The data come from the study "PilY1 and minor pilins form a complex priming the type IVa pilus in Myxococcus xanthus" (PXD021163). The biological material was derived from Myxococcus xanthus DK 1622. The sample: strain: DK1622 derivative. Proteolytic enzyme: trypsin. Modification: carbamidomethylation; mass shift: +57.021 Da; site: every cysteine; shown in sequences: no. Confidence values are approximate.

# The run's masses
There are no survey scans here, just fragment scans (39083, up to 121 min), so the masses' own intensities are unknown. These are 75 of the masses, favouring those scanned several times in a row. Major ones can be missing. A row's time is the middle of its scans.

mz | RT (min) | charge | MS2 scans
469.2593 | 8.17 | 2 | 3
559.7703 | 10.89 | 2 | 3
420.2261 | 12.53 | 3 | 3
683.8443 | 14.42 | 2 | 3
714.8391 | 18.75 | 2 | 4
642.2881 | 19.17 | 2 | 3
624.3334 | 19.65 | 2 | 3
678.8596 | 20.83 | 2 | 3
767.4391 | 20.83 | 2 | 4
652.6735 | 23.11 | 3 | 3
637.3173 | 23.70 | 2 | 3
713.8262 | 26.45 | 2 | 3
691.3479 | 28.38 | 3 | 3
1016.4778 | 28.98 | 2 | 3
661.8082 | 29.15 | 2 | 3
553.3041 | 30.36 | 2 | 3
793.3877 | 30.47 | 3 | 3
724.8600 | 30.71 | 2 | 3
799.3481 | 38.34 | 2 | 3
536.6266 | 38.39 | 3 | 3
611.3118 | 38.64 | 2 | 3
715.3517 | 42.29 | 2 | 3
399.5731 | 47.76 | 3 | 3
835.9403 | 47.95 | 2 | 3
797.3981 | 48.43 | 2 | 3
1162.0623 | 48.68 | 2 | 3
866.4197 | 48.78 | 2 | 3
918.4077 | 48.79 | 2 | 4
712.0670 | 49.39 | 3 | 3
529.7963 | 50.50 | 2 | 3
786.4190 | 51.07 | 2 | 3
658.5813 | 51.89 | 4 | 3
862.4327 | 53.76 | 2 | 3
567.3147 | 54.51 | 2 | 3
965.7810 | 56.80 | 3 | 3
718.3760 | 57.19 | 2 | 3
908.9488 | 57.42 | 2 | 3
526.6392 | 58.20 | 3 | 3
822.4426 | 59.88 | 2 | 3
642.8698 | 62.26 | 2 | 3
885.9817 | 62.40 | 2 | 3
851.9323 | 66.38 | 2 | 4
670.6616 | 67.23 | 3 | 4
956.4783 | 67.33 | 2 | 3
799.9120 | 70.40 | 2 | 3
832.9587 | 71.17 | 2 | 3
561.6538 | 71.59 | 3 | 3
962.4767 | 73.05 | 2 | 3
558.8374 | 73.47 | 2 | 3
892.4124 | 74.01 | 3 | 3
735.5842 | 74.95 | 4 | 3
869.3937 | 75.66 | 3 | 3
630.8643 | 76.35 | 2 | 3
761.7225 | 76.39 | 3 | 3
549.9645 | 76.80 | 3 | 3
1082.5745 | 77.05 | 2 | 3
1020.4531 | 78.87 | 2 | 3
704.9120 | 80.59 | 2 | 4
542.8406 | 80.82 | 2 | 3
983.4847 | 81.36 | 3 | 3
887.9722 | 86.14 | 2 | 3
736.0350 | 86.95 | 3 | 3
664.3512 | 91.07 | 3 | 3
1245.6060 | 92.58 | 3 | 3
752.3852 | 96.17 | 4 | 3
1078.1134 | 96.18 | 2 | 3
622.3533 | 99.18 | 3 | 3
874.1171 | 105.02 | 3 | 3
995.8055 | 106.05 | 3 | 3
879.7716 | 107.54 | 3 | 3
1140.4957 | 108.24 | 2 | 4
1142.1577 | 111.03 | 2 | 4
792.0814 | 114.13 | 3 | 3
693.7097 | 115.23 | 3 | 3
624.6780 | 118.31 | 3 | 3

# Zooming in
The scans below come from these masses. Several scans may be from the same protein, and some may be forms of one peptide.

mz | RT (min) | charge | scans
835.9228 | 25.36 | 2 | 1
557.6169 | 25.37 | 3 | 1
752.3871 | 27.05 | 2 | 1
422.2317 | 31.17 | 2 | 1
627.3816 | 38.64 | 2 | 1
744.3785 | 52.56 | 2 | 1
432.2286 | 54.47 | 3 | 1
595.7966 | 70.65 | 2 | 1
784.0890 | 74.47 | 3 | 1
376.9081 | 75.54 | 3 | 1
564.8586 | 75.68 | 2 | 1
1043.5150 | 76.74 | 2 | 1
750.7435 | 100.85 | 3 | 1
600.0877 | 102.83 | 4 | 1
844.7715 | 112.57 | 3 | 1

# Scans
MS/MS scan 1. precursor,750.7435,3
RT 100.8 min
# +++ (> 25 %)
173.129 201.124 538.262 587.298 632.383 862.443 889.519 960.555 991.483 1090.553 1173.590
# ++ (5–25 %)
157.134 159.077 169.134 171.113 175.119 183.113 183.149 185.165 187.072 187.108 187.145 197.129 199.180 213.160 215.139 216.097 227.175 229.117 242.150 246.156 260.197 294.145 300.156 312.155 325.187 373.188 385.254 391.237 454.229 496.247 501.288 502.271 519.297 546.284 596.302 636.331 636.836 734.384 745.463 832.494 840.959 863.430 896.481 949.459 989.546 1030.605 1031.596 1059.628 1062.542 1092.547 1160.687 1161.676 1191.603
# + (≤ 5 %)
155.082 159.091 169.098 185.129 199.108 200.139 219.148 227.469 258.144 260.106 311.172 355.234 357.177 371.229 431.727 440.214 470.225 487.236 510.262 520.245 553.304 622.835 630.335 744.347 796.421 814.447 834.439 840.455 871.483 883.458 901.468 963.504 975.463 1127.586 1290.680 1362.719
Ions assigned: 260.197 is y2; 391.237 is y3; 519.297 is y4; 632.383 is y5; 745.463 is y6; 832.494 is y7; 889.519 is y8; 960.555 is y9; 1059.628 is y10; 187.072 is b2; 300.156 is b3; 538.262 is b5; 734.384 is b7; 862.443 is b8; 431.727 is b8 2+; 991.483 is b9; 496.247 is b9 2+; 1090.553 is b10; 1191.603 is b11; 596.302 is b11 2+; 1290.680 is b12; 501.288 is y4-H2O; 502.271 is y4-NH3; 487.236 is b9-H2O 2+; 1173.590 is b11-H2O; 587.298 is b11-H2O 2+; 636.836 is b12-H2O 2+; 159.077 is a2; 169.134 is internal-PV-CO; 171.113 is internal-VA; 173.129 is internal-VT-CO; 183.113 is internal-VT-H2O; 187.145 is internal-LT-CO; 197.129 is internal-PV; 199.180 is internal-LL-CO; 201.124 is internal-VT; 215.139 is internal-LT; 216.097 is internal-AGS; 227.175 is internal-LL; 229.117 is internal-EV; 242.150 is internal-LQ; 258.144 is internal-GSL; 260.106 is internal-QM; 325.187 is internal-PVQ; 355.234 is internal-LLQ; 357.177 is internal-VQE; 371.229 is internal-VTVA; 373.188 is internal-LQM; 454.229 is internal-PVQE
Top hit: GELTHPVQEVTVAGSLLQMLK
Confidence: 0.99

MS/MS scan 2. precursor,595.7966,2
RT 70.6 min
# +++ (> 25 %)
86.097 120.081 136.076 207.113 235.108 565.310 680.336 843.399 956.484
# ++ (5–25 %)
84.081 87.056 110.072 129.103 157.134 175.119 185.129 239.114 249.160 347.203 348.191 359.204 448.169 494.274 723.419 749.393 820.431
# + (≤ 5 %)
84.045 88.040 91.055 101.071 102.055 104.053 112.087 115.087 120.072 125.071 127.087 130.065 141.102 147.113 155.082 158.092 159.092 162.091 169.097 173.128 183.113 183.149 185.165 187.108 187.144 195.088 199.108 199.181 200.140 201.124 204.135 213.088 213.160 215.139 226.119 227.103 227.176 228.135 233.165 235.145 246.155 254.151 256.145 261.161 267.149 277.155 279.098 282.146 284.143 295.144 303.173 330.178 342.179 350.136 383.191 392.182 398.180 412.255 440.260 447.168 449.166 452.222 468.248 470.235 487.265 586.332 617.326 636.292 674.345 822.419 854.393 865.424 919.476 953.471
Ions assigned: 175.119 is y1; 246.155 is y2; 347.203 is y3; 494.274 is y4; 565.310 is y5; 680.336 is y6; 843.399 is y7; 956.484 is y8; 235.108 is b2; 348.191 is b3; 158.092 is y1-NH3; 470.235 is y8-NH3 2+; 330.178 is b3-H2O; 207.113 is a2; 233.165 is internal-FL-CO; 249.160 is internal-LY-CO; 261.161 is internal-FL; 277.155 is internal-LY; 279.098 is internal-YD; 350.136 is internal-YDA; 392.182 is internal-LYD; 86.097 is L/I immonium; 88.040 is D immonium; 112.087 is R-NH3 immonium; 120.081 is F immonium; 136.076 is Y immonium
Top hit: SFLYDAFTAR
Confidence: 0.99

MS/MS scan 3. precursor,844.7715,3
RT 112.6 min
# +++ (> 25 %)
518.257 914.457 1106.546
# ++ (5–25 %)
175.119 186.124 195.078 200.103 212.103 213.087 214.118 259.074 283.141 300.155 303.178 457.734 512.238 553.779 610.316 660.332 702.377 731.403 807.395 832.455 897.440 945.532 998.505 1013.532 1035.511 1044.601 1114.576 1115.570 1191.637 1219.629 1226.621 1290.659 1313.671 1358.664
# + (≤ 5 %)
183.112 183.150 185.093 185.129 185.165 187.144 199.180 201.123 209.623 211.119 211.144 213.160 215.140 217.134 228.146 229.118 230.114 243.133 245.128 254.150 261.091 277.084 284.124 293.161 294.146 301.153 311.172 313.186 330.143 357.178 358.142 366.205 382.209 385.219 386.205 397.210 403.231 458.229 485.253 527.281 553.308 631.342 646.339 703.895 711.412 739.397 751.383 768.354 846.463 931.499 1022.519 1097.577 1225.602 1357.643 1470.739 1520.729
Ions assigned: 403.231 is y3; 518.257 is y4; 631.342 is y5; 702.377 is y6; 914.457 is y8; 457.734 is y8 2+; 1013.532 is y9; 1114.576 is y10; 1313.671 is y12; 228.146 is b2; 660.332 is b6; 807.395 is b7; 1035.511 is b9; 1106.546 is b10; 553.779 is b10 2+; 1219.629 is b11; 610.316 is b11 2+; 1290.659 is b12; 385.219 is y3-H2O; 386.205 is y3-NH3; 897.440 is y8-NH3; 1225.602 is y11-NH3; 1022.519 is y19-NH3 2+; 211.119 is b2-NH3; 751.383 is b14-H2O 2+; 1191.637 is a11; 183.112 is internal-TV-H2O; 185.093 is internal-PD-CO; 185.129 is internal-AI; 200.103 is internal-AQ; 201.123 is internal-TV; 212.103 is internal-QT-H2O; 213.087 is internal-PD; 217.134 is internal-PF-CO; 229.118 is internal-LD; 230.114 is internal-QT; 245.128 is internal-PF; 283.141 is internal-AQT-H2O; 284.124 is internal-PDA; 300.155 is internal-LDA; 301.153 is internal-AQT; 313.186 is internal-IAQ; 357.178 is internal-LDQ; 397.210 is internal-PDAL; 512.238 is internal-PDALD; 1115.570 is y10 isotope
Top hit: ARPFGMFLDAIAQTVPDALDQQK
Confidence: 0.99

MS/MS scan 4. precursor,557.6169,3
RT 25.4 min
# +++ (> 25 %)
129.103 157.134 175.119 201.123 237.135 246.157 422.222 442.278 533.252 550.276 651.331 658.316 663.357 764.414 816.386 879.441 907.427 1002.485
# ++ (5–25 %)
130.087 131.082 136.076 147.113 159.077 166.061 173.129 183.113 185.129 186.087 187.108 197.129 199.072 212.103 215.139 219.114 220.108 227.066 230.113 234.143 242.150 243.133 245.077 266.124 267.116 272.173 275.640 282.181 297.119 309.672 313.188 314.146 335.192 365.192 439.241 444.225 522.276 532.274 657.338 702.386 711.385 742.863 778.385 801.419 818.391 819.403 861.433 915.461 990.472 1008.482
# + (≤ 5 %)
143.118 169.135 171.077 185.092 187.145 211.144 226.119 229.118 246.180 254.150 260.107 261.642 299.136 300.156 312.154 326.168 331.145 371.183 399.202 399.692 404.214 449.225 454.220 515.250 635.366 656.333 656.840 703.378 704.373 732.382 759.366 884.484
Ions assigned: 147.113 is y1; 234.143 is y2; 335.192 is y3; 651.331 is y6; 326.168 is y6 2+; 764.414 is y7; 879.441 is y8; 1008.482 is y9; 237.135 is b2; 365.192 is b3; 550.276 is b5; 275.640 is b5 2+; 663.357 is b6; 907.427 is b8; 454.220 is b8 2+; 129.103 is y1-H2O; 130.087 is y1-NH3; 404.214 is y4-H2O; 532.274 is y5-H2O; 861.433 is y8-H2O; 990.472 is y9-H2O; 533.252 is b5-NH3; 522.276 is a5; 635.366 is a6; 186.087 is internal-QG; 187.145 is internal-LT-CO; 197.129 is internal-LT-H2O; 201.123 is internal-DL-CO; 212.103 is internal-TQ-H2O; 215.139 is internal-LT; 227.066 is internal-ED-H2O; 229.118 is internal-DL; 230.113 is internal-TQ; 242.150 is internal-QI; 243.133 is internal-IE; 245.077 is internal-ED; 266.124 is internal-HQ; 314.146 is internal-QGQ
Top hit: VHQGQIEDLTQSTSK
Confidence: 0.99

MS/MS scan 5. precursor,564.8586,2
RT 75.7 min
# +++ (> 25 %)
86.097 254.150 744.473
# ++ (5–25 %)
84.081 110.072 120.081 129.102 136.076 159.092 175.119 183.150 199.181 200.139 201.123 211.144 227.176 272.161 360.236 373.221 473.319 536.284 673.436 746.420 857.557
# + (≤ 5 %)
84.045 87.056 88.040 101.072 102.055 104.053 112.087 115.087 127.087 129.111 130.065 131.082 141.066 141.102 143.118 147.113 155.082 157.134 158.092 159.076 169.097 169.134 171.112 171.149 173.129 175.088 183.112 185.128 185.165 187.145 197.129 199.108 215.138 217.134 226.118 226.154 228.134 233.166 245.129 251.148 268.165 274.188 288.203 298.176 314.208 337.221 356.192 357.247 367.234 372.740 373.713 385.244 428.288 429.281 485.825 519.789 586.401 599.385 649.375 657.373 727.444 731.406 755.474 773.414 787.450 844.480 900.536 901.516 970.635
Ions assigned: 175.119 is y1; 360.236 is y3; 473.319 is y4; 586.401 is y5; 673.436 is y6; 337.221 is y6 2+; 744.473 is y7; 372.740 is y7 2+; 857.557 is y8; 429.281 is y8 2+; 970.635 is y9; 485.825 is y9 2+; 159.076 is b2; 272.161 is b3; 385.244 is b4; 158.092 is y1-NH3; 727.444 is y7-NH3; 141.066 is b2-H2O; 254.150 is b3-H2O; 367.234 is b4-H2O; 131.082 is a2; 357.247 is a4; 143.118 is internal-LG-CO; 157.134 is internal-LA-CO; 171.112 is internal-LG; 173.129 is internal-SL-CO; 183.112 is internal-SL-H2O; 185.128 is internal-LA; 199.181 is internal-LL-CO; 201.123 is internal-SL; 227.176 is internal-LL; 314.208 is internal-SLL; 84.081 is K-NH3 immonium; 86.097 is L/I immonium; 112.087 is R-NH3 immonium
Top hit: ASLLASLLGKR
Confidence: 0.99

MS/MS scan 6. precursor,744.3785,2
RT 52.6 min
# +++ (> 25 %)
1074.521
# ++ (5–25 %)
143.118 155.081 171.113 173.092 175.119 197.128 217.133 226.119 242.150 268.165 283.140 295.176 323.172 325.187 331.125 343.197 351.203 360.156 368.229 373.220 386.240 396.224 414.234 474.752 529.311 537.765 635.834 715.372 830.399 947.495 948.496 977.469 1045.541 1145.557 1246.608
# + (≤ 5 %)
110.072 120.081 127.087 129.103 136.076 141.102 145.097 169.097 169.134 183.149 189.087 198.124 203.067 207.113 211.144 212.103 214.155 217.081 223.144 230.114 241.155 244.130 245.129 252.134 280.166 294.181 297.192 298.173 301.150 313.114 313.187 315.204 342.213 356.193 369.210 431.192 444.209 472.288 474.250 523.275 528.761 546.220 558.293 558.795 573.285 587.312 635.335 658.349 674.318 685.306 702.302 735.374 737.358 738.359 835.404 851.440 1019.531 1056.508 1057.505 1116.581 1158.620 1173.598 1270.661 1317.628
Ions assigned: 175.119 is y1; 373.220 is y3; 472.288 is y4; 529.311 is y5; 715.372 is y7; 977.469 is y9; 1074.521 is y10; 537.765 is y10 2+; 1145.557 is y11; 573.285 is y11 2+; 1246.608 is y12; 171.113 is b2; 242.150 is b3; 343.197 is b4; 414.234 is b5; 658.349 is b7; 830.399 is b9; 356.193 is y3-NH3; 1056.508 is y10-H2O; 528.761 is y10-H2O 2+; 325.187 is b4-H2O; 396.224 is b5-H2O; 143.118 is a2; 214.155 is a3; 315.204 is a4; 386.240 is a5; 735.374 is p-H2O 2+; 141.102 is internal-AP-CO; 145.097 is internal-AT-CO; 155.081 is internal-AT-H2O; 169.097 is internal-AP; 169.134 is internal-VP-CO; 173.092 is internal-AT; 197.128 is internal-VP; 217.133 is internal-PF-CO; 226.119 is internal-ATA-H2O; 244.130 is internal-ATA; 245.129 is internal-PF; 360.156 is internal-PFD; 431.192 is internal-APFD; 546.220 is internal-PFDGE; 120.081 is F immonium; 1057.505 is y10-H2O isotope
Top hit: GLATAPFDGEGVPTR
Confidence: 0.99

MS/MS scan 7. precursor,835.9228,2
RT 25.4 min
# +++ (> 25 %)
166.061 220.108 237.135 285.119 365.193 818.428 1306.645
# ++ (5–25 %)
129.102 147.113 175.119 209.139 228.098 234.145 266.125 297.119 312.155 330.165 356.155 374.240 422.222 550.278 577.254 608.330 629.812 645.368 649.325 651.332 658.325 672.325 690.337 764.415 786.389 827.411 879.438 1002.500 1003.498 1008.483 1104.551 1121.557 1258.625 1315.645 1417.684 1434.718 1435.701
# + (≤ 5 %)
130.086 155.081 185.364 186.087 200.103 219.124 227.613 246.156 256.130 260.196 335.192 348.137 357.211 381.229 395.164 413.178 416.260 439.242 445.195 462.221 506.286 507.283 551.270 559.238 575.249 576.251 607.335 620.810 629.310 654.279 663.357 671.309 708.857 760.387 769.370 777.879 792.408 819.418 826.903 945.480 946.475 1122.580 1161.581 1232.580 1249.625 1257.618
Same neutral mass as scan 4, at another charge and at about the same time. Shared peaks include that scan's b6, y1, y2, y3, y6, y7, y8 and y9.
Ions assigned: 147.113 is y1; 234.145 is y2; 335.192 is y3; 651.332 is y6; 764.415 is y7; 879.438 is y8; 1008.483 is y9; 1306.645 is y12; 1434.718 is y13; 786.389 is y14 2+; 237.135 is b2; 365.193 is b3; 550.278 is b5; 663.357 is b6; 792.408 is b7; 1121.557 is b10; 1249.625 is b11; 129.102 is y1-H2O; 130.086 is y1-NH3; 1417.684 is y13-NH3; 708.857 is y13-H2O 2+; 777.879 is y14-NH3 2+; 219.124 is b2-H2O; 1002.500 is b9-H2O; 1003.498 is b9-NH3; 1232.580 is b11-NH3; 209.139 is a2; 827.411 is p-NH3 2+; 186.087 is internal-QG; 266.125 is internal-HQ; 312.155 is internal-DLT-H2O; 330.165 is internal-DLT
Top hit: VHQGQIEDLTQSTSK
Confidence: 0.99

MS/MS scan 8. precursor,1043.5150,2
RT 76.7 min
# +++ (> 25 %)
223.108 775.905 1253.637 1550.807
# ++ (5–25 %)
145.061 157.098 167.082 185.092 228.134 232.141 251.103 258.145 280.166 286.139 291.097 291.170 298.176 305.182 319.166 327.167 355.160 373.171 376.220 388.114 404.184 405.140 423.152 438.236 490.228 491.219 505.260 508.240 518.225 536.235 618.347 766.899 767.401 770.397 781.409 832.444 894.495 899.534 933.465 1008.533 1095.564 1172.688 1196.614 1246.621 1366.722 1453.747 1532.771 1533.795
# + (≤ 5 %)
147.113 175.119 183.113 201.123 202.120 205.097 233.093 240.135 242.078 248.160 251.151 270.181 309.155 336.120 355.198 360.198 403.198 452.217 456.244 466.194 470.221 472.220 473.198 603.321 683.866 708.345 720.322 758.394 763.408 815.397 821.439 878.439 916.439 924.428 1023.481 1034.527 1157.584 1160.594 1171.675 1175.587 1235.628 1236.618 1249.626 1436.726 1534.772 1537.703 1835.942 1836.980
Ions assigned: 147.113 is y1; 248.160 is y2; 305.182 is y3; 376.220 is y4; 505.260 is y5; 618.347 is y6; 781.409 is y7; 894.495 is y8; 1008.533 is y9; 1095.564 is y10; 1196.614 is y11; 1253.637 is y12; 1366.722 is y13; 683.866 is y13 2+; 1453.747 is y14; 1550.807 is y15; 775.905 is y15 2+; 832.444 is y16 2+; 1835.942 is y18; 251.103 is b2; 423.152 is b4; 536.235 is b5; 720.322 is b7; 763.408 is y7-H2O; 1235.628 is y12-H2O; 1236.618 is y12-NH3; 1436.726 is y14-NH3; 1533.795 is y15-NH3; 766.899 is y15-H2O 2+; 767.401 is y15-NH3 2+; 233.093 is b2-H2O; 405.140 is b4-H2O; 518.225 is b5-H2O; 815.397 is b8-H2O; 223.108 is a2; 508.240 is a5; 1034.527 is p-H2O 2+; 157.098 is internal-PS-CO; 167.082 is internal-PS-H2O; 183.113 is internal-SI-H2O; 185.092 is internal-PS; 201.123 is internal-SI; 228.134 is internal-NL; 240.135 is internal-SIG-H2O; 258.145 is internal-SIG; 280.166 is internal-LPS-H2O; 286.139 is internal-N(deam)GL; 298.176 is internal-LPS; 336.120 is internal-YN(deam)G; 355.198 is internal-GLPS; 456.244 is internal-PSIGT
Top hit: SYN(deam)GLPSIGTSNLYLEAGTK
Confidence: 0.90

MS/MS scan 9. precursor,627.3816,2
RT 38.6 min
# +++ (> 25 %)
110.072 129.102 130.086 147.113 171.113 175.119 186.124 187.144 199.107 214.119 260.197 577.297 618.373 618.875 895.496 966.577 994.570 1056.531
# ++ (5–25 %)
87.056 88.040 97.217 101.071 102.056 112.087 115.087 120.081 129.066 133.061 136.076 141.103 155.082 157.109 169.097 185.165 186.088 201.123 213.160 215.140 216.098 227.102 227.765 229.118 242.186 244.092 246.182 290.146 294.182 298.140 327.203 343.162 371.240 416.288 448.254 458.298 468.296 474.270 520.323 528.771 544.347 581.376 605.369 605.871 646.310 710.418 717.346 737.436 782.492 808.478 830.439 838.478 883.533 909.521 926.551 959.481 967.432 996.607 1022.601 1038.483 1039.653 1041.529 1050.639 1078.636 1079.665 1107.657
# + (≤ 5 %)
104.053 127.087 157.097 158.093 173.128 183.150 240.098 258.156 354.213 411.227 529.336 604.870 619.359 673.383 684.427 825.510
Ions assigned: 147.113 is y1; 260.197 is y2; 416.288 is y4; 544.347 is y5; 673.383 is y6; 996.607 is y9; 258.156 is b2; 468.296 is b4; 581.376 is b5; 710.418 is b6; 838.478 is b7; 895.496 is b8; 448.254 is b8 2+; 994.570 is b9; 1107.657 is b10; 129.102 is y1-H2O; 130.086 is y1-NH3; 242.186 is y2-H2O; 411.227 is b7-NH3 2+; 966.577 is a9; 1079.665 is a10; 618.373 is p-H2O 2+; 618.875 is p-NH3 2+; 101.071 is Q immonium; 102.056 is E immonium; 112.087 is R-NH3 immonium
Top hit: RTPIIEQGVLK
Confidence: 0.99

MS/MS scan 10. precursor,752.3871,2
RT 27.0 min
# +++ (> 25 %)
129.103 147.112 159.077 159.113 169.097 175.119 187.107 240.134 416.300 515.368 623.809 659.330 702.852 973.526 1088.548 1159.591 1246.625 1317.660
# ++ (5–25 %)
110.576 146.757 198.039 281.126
Ions assigned: none
Top hit: unknown

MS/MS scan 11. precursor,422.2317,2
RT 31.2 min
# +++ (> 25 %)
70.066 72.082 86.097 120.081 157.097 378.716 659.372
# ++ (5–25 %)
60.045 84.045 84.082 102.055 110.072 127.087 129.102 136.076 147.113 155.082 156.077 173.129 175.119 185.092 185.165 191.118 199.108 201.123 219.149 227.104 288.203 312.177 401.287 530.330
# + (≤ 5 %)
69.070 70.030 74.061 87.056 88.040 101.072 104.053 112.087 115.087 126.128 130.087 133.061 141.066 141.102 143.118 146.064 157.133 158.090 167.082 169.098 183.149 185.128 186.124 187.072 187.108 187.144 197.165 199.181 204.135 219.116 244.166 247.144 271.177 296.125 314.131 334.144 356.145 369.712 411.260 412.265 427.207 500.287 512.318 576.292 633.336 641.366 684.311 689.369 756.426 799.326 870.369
Ions assigned: 175.119 is y1; 288.203 is y2; 401.287 is y3; 530.330 is y4; 659.372 is y5; 756.426 is y6; 378.716 is y6 2+; 185.092 is b2; 314.131 is b3; 158.090 is y1-NH3; 271.177 is y2-NH3; 512.318 is y4-H2O; 641.366 is y5-H2O; 369.712 is y6-H2O 2+; 167.082 is b2-H2O; 296.125 is b3-H2O; 60.045 is a1; 157.097 is a2; 199.108 is internal-PE-CO; 227.104 is internal-PE; 356.145 is internal-PEE; 70.066 is P immonium; 84.045 is E-H2O immonium; 86.097 is L/I immonium; 102.055 is E immonium; 112.087 is R-NH3 immonium
Top hit: SPEELLR
Confidence: 0.99

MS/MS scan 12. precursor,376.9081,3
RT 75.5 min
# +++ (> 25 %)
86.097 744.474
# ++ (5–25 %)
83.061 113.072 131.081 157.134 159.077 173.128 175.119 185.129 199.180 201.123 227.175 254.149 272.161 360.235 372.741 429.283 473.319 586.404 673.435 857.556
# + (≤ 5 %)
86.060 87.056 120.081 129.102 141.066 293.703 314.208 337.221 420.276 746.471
The same neutral mass as scan 5, in a different charge state and at about the same time. Shared peaks include that scan's y4, y5, y6, y6 2+, y7, y7 2+, y8 and y8 2+.
Ions assigned: 175.119 is y1; 360.235 is y3; 473.319 is y4; 586.404 is y5; 293.703 is y5 2+; 673.435 is y6; 337.221 is y6 2+; 744.474 is y7; 372.741 is y7 2+; 857.556 is y8; 429.283 is y8 2+; 159.077 is b2; 272.161 is b3; 420.276 is y8-H2O 2+; 141.066 is b2-H2O; 254.149 is b3-H2O; 131.081 is a2; 157.134 is internal-LA-CO; 173.128 is internal-SL-CO; 185.129 is internal-LA; 199.180 is internal-LL-CO; 201.123 is internal-SL; 227.175 is internal-LL; 314.208 is internal-SLL; 86.097 is L/I immonium
Top hit: ASLLASLLGKR
Confidence: 0.99

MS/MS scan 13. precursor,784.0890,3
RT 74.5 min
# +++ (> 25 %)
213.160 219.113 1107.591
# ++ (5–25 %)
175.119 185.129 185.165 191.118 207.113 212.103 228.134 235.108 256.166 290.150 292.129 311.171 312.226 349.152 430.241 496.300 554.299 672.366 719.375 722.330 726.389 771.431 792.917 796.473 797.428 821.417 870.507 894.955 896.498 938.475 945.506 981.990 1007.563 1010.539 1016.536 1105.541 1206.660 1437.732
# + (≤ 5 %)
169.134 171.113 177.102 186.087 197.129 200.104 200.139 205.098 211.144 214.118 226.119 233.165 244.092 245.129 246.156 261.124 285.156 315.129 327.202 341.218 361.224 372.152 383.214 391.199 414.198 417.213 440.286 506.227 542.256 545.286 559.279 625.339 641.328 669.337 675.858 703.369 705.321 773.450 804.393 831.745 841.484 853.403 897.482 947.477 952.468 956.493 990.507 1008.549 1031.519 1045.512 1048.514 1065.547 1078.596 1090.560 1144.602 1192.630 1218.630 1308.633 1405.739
Ions assigned: 175.119 is y1; 246.156 is y2; 383.214 is y3; 496.300 is y4; 625.339 is y5; 726.389 is y6; 797.428 is y7; 896.498 is y8; 1010.539 is y9; 1107.591 is y10; 554.299 is y10 2+; 1206.660 is y11; 1405.739 is y13; 213.160 is b2; 312.226 is b3; 440.286 is b4; 773.450 is b7; 945.506 is b9; 1016.536 is b10; 1144.602 is b11; 1090.560 is y10-NH3; 545.286 is y10-H2O 2+; 947.477 is y18-NH3 2+; 1437.732 is b14-NH3; 185.165 is a2; 169.134 is internal-VP-CO; 171.113 is internal-GL; 197.129 is internal-VP; 200.104 is internal-AQ; 200.139 is internal-VQ-CO; 212.103 is internal-PN; 214.118 is internal-NV; 228.134 is internal-VQ; 244.092 is internal-GDA; 285.156 is internal-NVA; 292.129 is internal-QY; 311.171 is internal-VPN; 315.129 is internal-DAQ; 341.218 is internal-LVQ; 349.152 is internal-QYG; 372.152 is internal-GDAQ; 391.199 is internal-VQY; 414.198 is internal-DAQV
Top hit: VLVQYGLGDAQVPNVATELHAR
Confidence: 0.99

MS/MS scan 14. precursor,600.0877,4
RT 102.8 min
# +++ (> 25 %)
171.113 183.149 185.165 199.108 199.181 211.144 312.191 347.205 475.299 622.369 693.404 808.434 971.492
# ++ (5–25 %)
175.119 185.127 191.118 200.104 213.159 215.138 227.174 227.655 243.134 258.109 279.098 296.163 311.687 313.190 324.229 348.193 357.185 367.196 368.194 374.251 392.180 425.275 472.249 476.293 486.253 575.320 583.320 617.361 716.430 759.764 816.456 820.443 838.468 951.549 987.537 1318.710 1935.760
Ions assigned: 374.251 is y3; 475.299 is y4; 622.369 is y5; 311.687 is y5 2+; 693.404 is y6; 347.205 is y6 2+; 808.434 is y7; 971.492 is y8; 486.253 is y8 2+; 199.108 is b2; 312.191 is b3; 425.275 is b4; 838.468 is b8; 951.549 is b9; 171.113 is a2; 183.149 is internal-PI-CO; 185.165 is internal-VL-CO; 199.181 is internal-II-CO; 211.144 is internal-PI; 213.159 is internal-VL; 215.138 is internal-IE-CO; 227.174 is internal-II; 243.134 is internal-IE; 258.109 is internal-EQ; 279.098 is internal-YD; 324.229 is internal-PII; 348.193 is internal-SFL; 392.180 is internal-LYD
Top hit: TPIIEQGVLKSFLYDAFTARK
Confidence: 0.99

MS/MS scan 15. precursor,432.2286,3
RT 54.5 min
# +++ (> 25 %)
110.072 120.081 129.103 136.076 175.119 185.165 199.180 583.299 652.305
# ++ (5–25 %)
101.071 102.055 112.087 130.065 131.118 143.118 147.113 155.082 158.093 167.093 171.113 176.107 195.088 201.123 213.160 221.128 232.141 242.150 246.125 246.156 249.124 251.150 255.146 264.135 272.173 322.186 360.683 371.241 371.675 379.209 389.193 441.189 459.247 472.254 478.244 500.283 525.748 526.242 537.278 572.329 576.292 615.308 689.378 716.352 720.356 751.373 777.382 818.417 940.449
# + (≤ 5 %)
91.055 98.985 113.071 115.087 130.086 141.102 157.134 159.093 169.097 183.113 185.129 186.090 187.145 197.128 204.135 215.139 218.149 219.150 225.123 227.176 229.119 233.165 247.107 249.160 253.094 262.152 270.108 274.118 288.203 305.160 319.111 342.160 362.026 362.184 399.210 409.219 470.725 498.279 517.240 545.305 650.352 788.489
Ions assigned: 175.119 is y1; 232.141 is y2; 379.209 is y3; 583.299 is y5; 720.356 is y6; 360.683 is y6 2+; 777.382 is y7; 389.193 is y7 2+; 940.449 is y8; 470.725 is y8 2+; 227.176 is b2; 158.093 is y1-NH3; 362.184 is y3-NH3; 526.242 is y9-NH3 2+; 500.283 is b4-H2O; 199.180 is a2; 167.093 is internal-GH-CO; 195.088 is internal-GH; 242.150 is internal-LQ; 101.071 is Q immonium; 110.072 is H immonium; 112.087 is R-NH3 immonium; 120.081 is F immonium; 136.076 is Y immonium
Top hit: LLQYGHGFFGR
Confidence: 0.99

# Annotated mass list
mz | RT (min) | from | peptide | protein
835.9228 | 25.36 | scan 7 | VHQGQIEDLTQSTSK | PmbA/tldD protein (Q1D9D6)
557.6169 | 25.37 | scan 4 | VHQGQIEDLTQSTSK | PmbA/tldD protein (Q1D9D6)
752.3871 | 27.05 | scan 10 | unknown | -
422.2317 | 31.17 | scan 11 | SPEELLR | PmbA/tldD protein (Q1D9D6)
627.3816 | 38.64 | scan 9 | RTPIIEQGVLK | PmbA/tldD protein (Q1D9D6)
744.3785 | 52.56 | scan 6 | GLATAPFDGEGVPTR | PmbA/tldD protein (Q1D9D6)
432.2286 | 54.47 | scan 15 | LLQYGHGFFGR | Lipoprotein (Q1CYL8)
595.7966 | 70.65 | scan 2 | SFLYDAFTAR | PmbA/tldD protein (Q1D9D6)
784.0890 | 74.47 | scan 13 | VLVQYGLGDAQVPNVATELHAR | Lipoprotein (Q1CYL8)
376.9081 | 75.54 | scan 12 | ASLLASLLGKR | PmbA/tldD protein (Q1D9D6)
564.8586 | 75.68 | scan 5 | ASLLASLLGKR | PmbA/tldD protein (Q1D9D6)
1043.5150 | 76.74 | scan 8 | SYN(deam)GLPSIGTSNLYLEAGTK | PmbA/tldD protein (Q1D9D6)
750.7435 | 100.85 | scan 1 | GELTHPVQEVTVAGSLLQMLK | PmbA/tldD protein (Q1D9D6)
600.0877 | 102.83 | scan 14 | TPIIEQGVLKSFLYDAFTARK | PmbA/tldD protein (Q1D9D6)
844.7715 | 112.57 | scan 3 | ARPFGMFLDAIAQTVPDALDQQK | Lipoprotein (Q1CYL8)

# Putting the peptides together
- Scans 1, 2, 4, 5, 6, 7, 8, 9, 11, 12 and 14: 9 peptides of PmbA/tldD protein (MXAN_2518, Q1D9D6). These scans cover residues 36-50, 261-271, 288-324, 336-362 and 397-417 of its 448 residues.
- Scans 3, 13 and 15: 3 peptides of Lipoprotein (MXAN_6381, Q1CYL8). These scans cover residues 371-381, 513-535 and 570-591 of its 681 residues.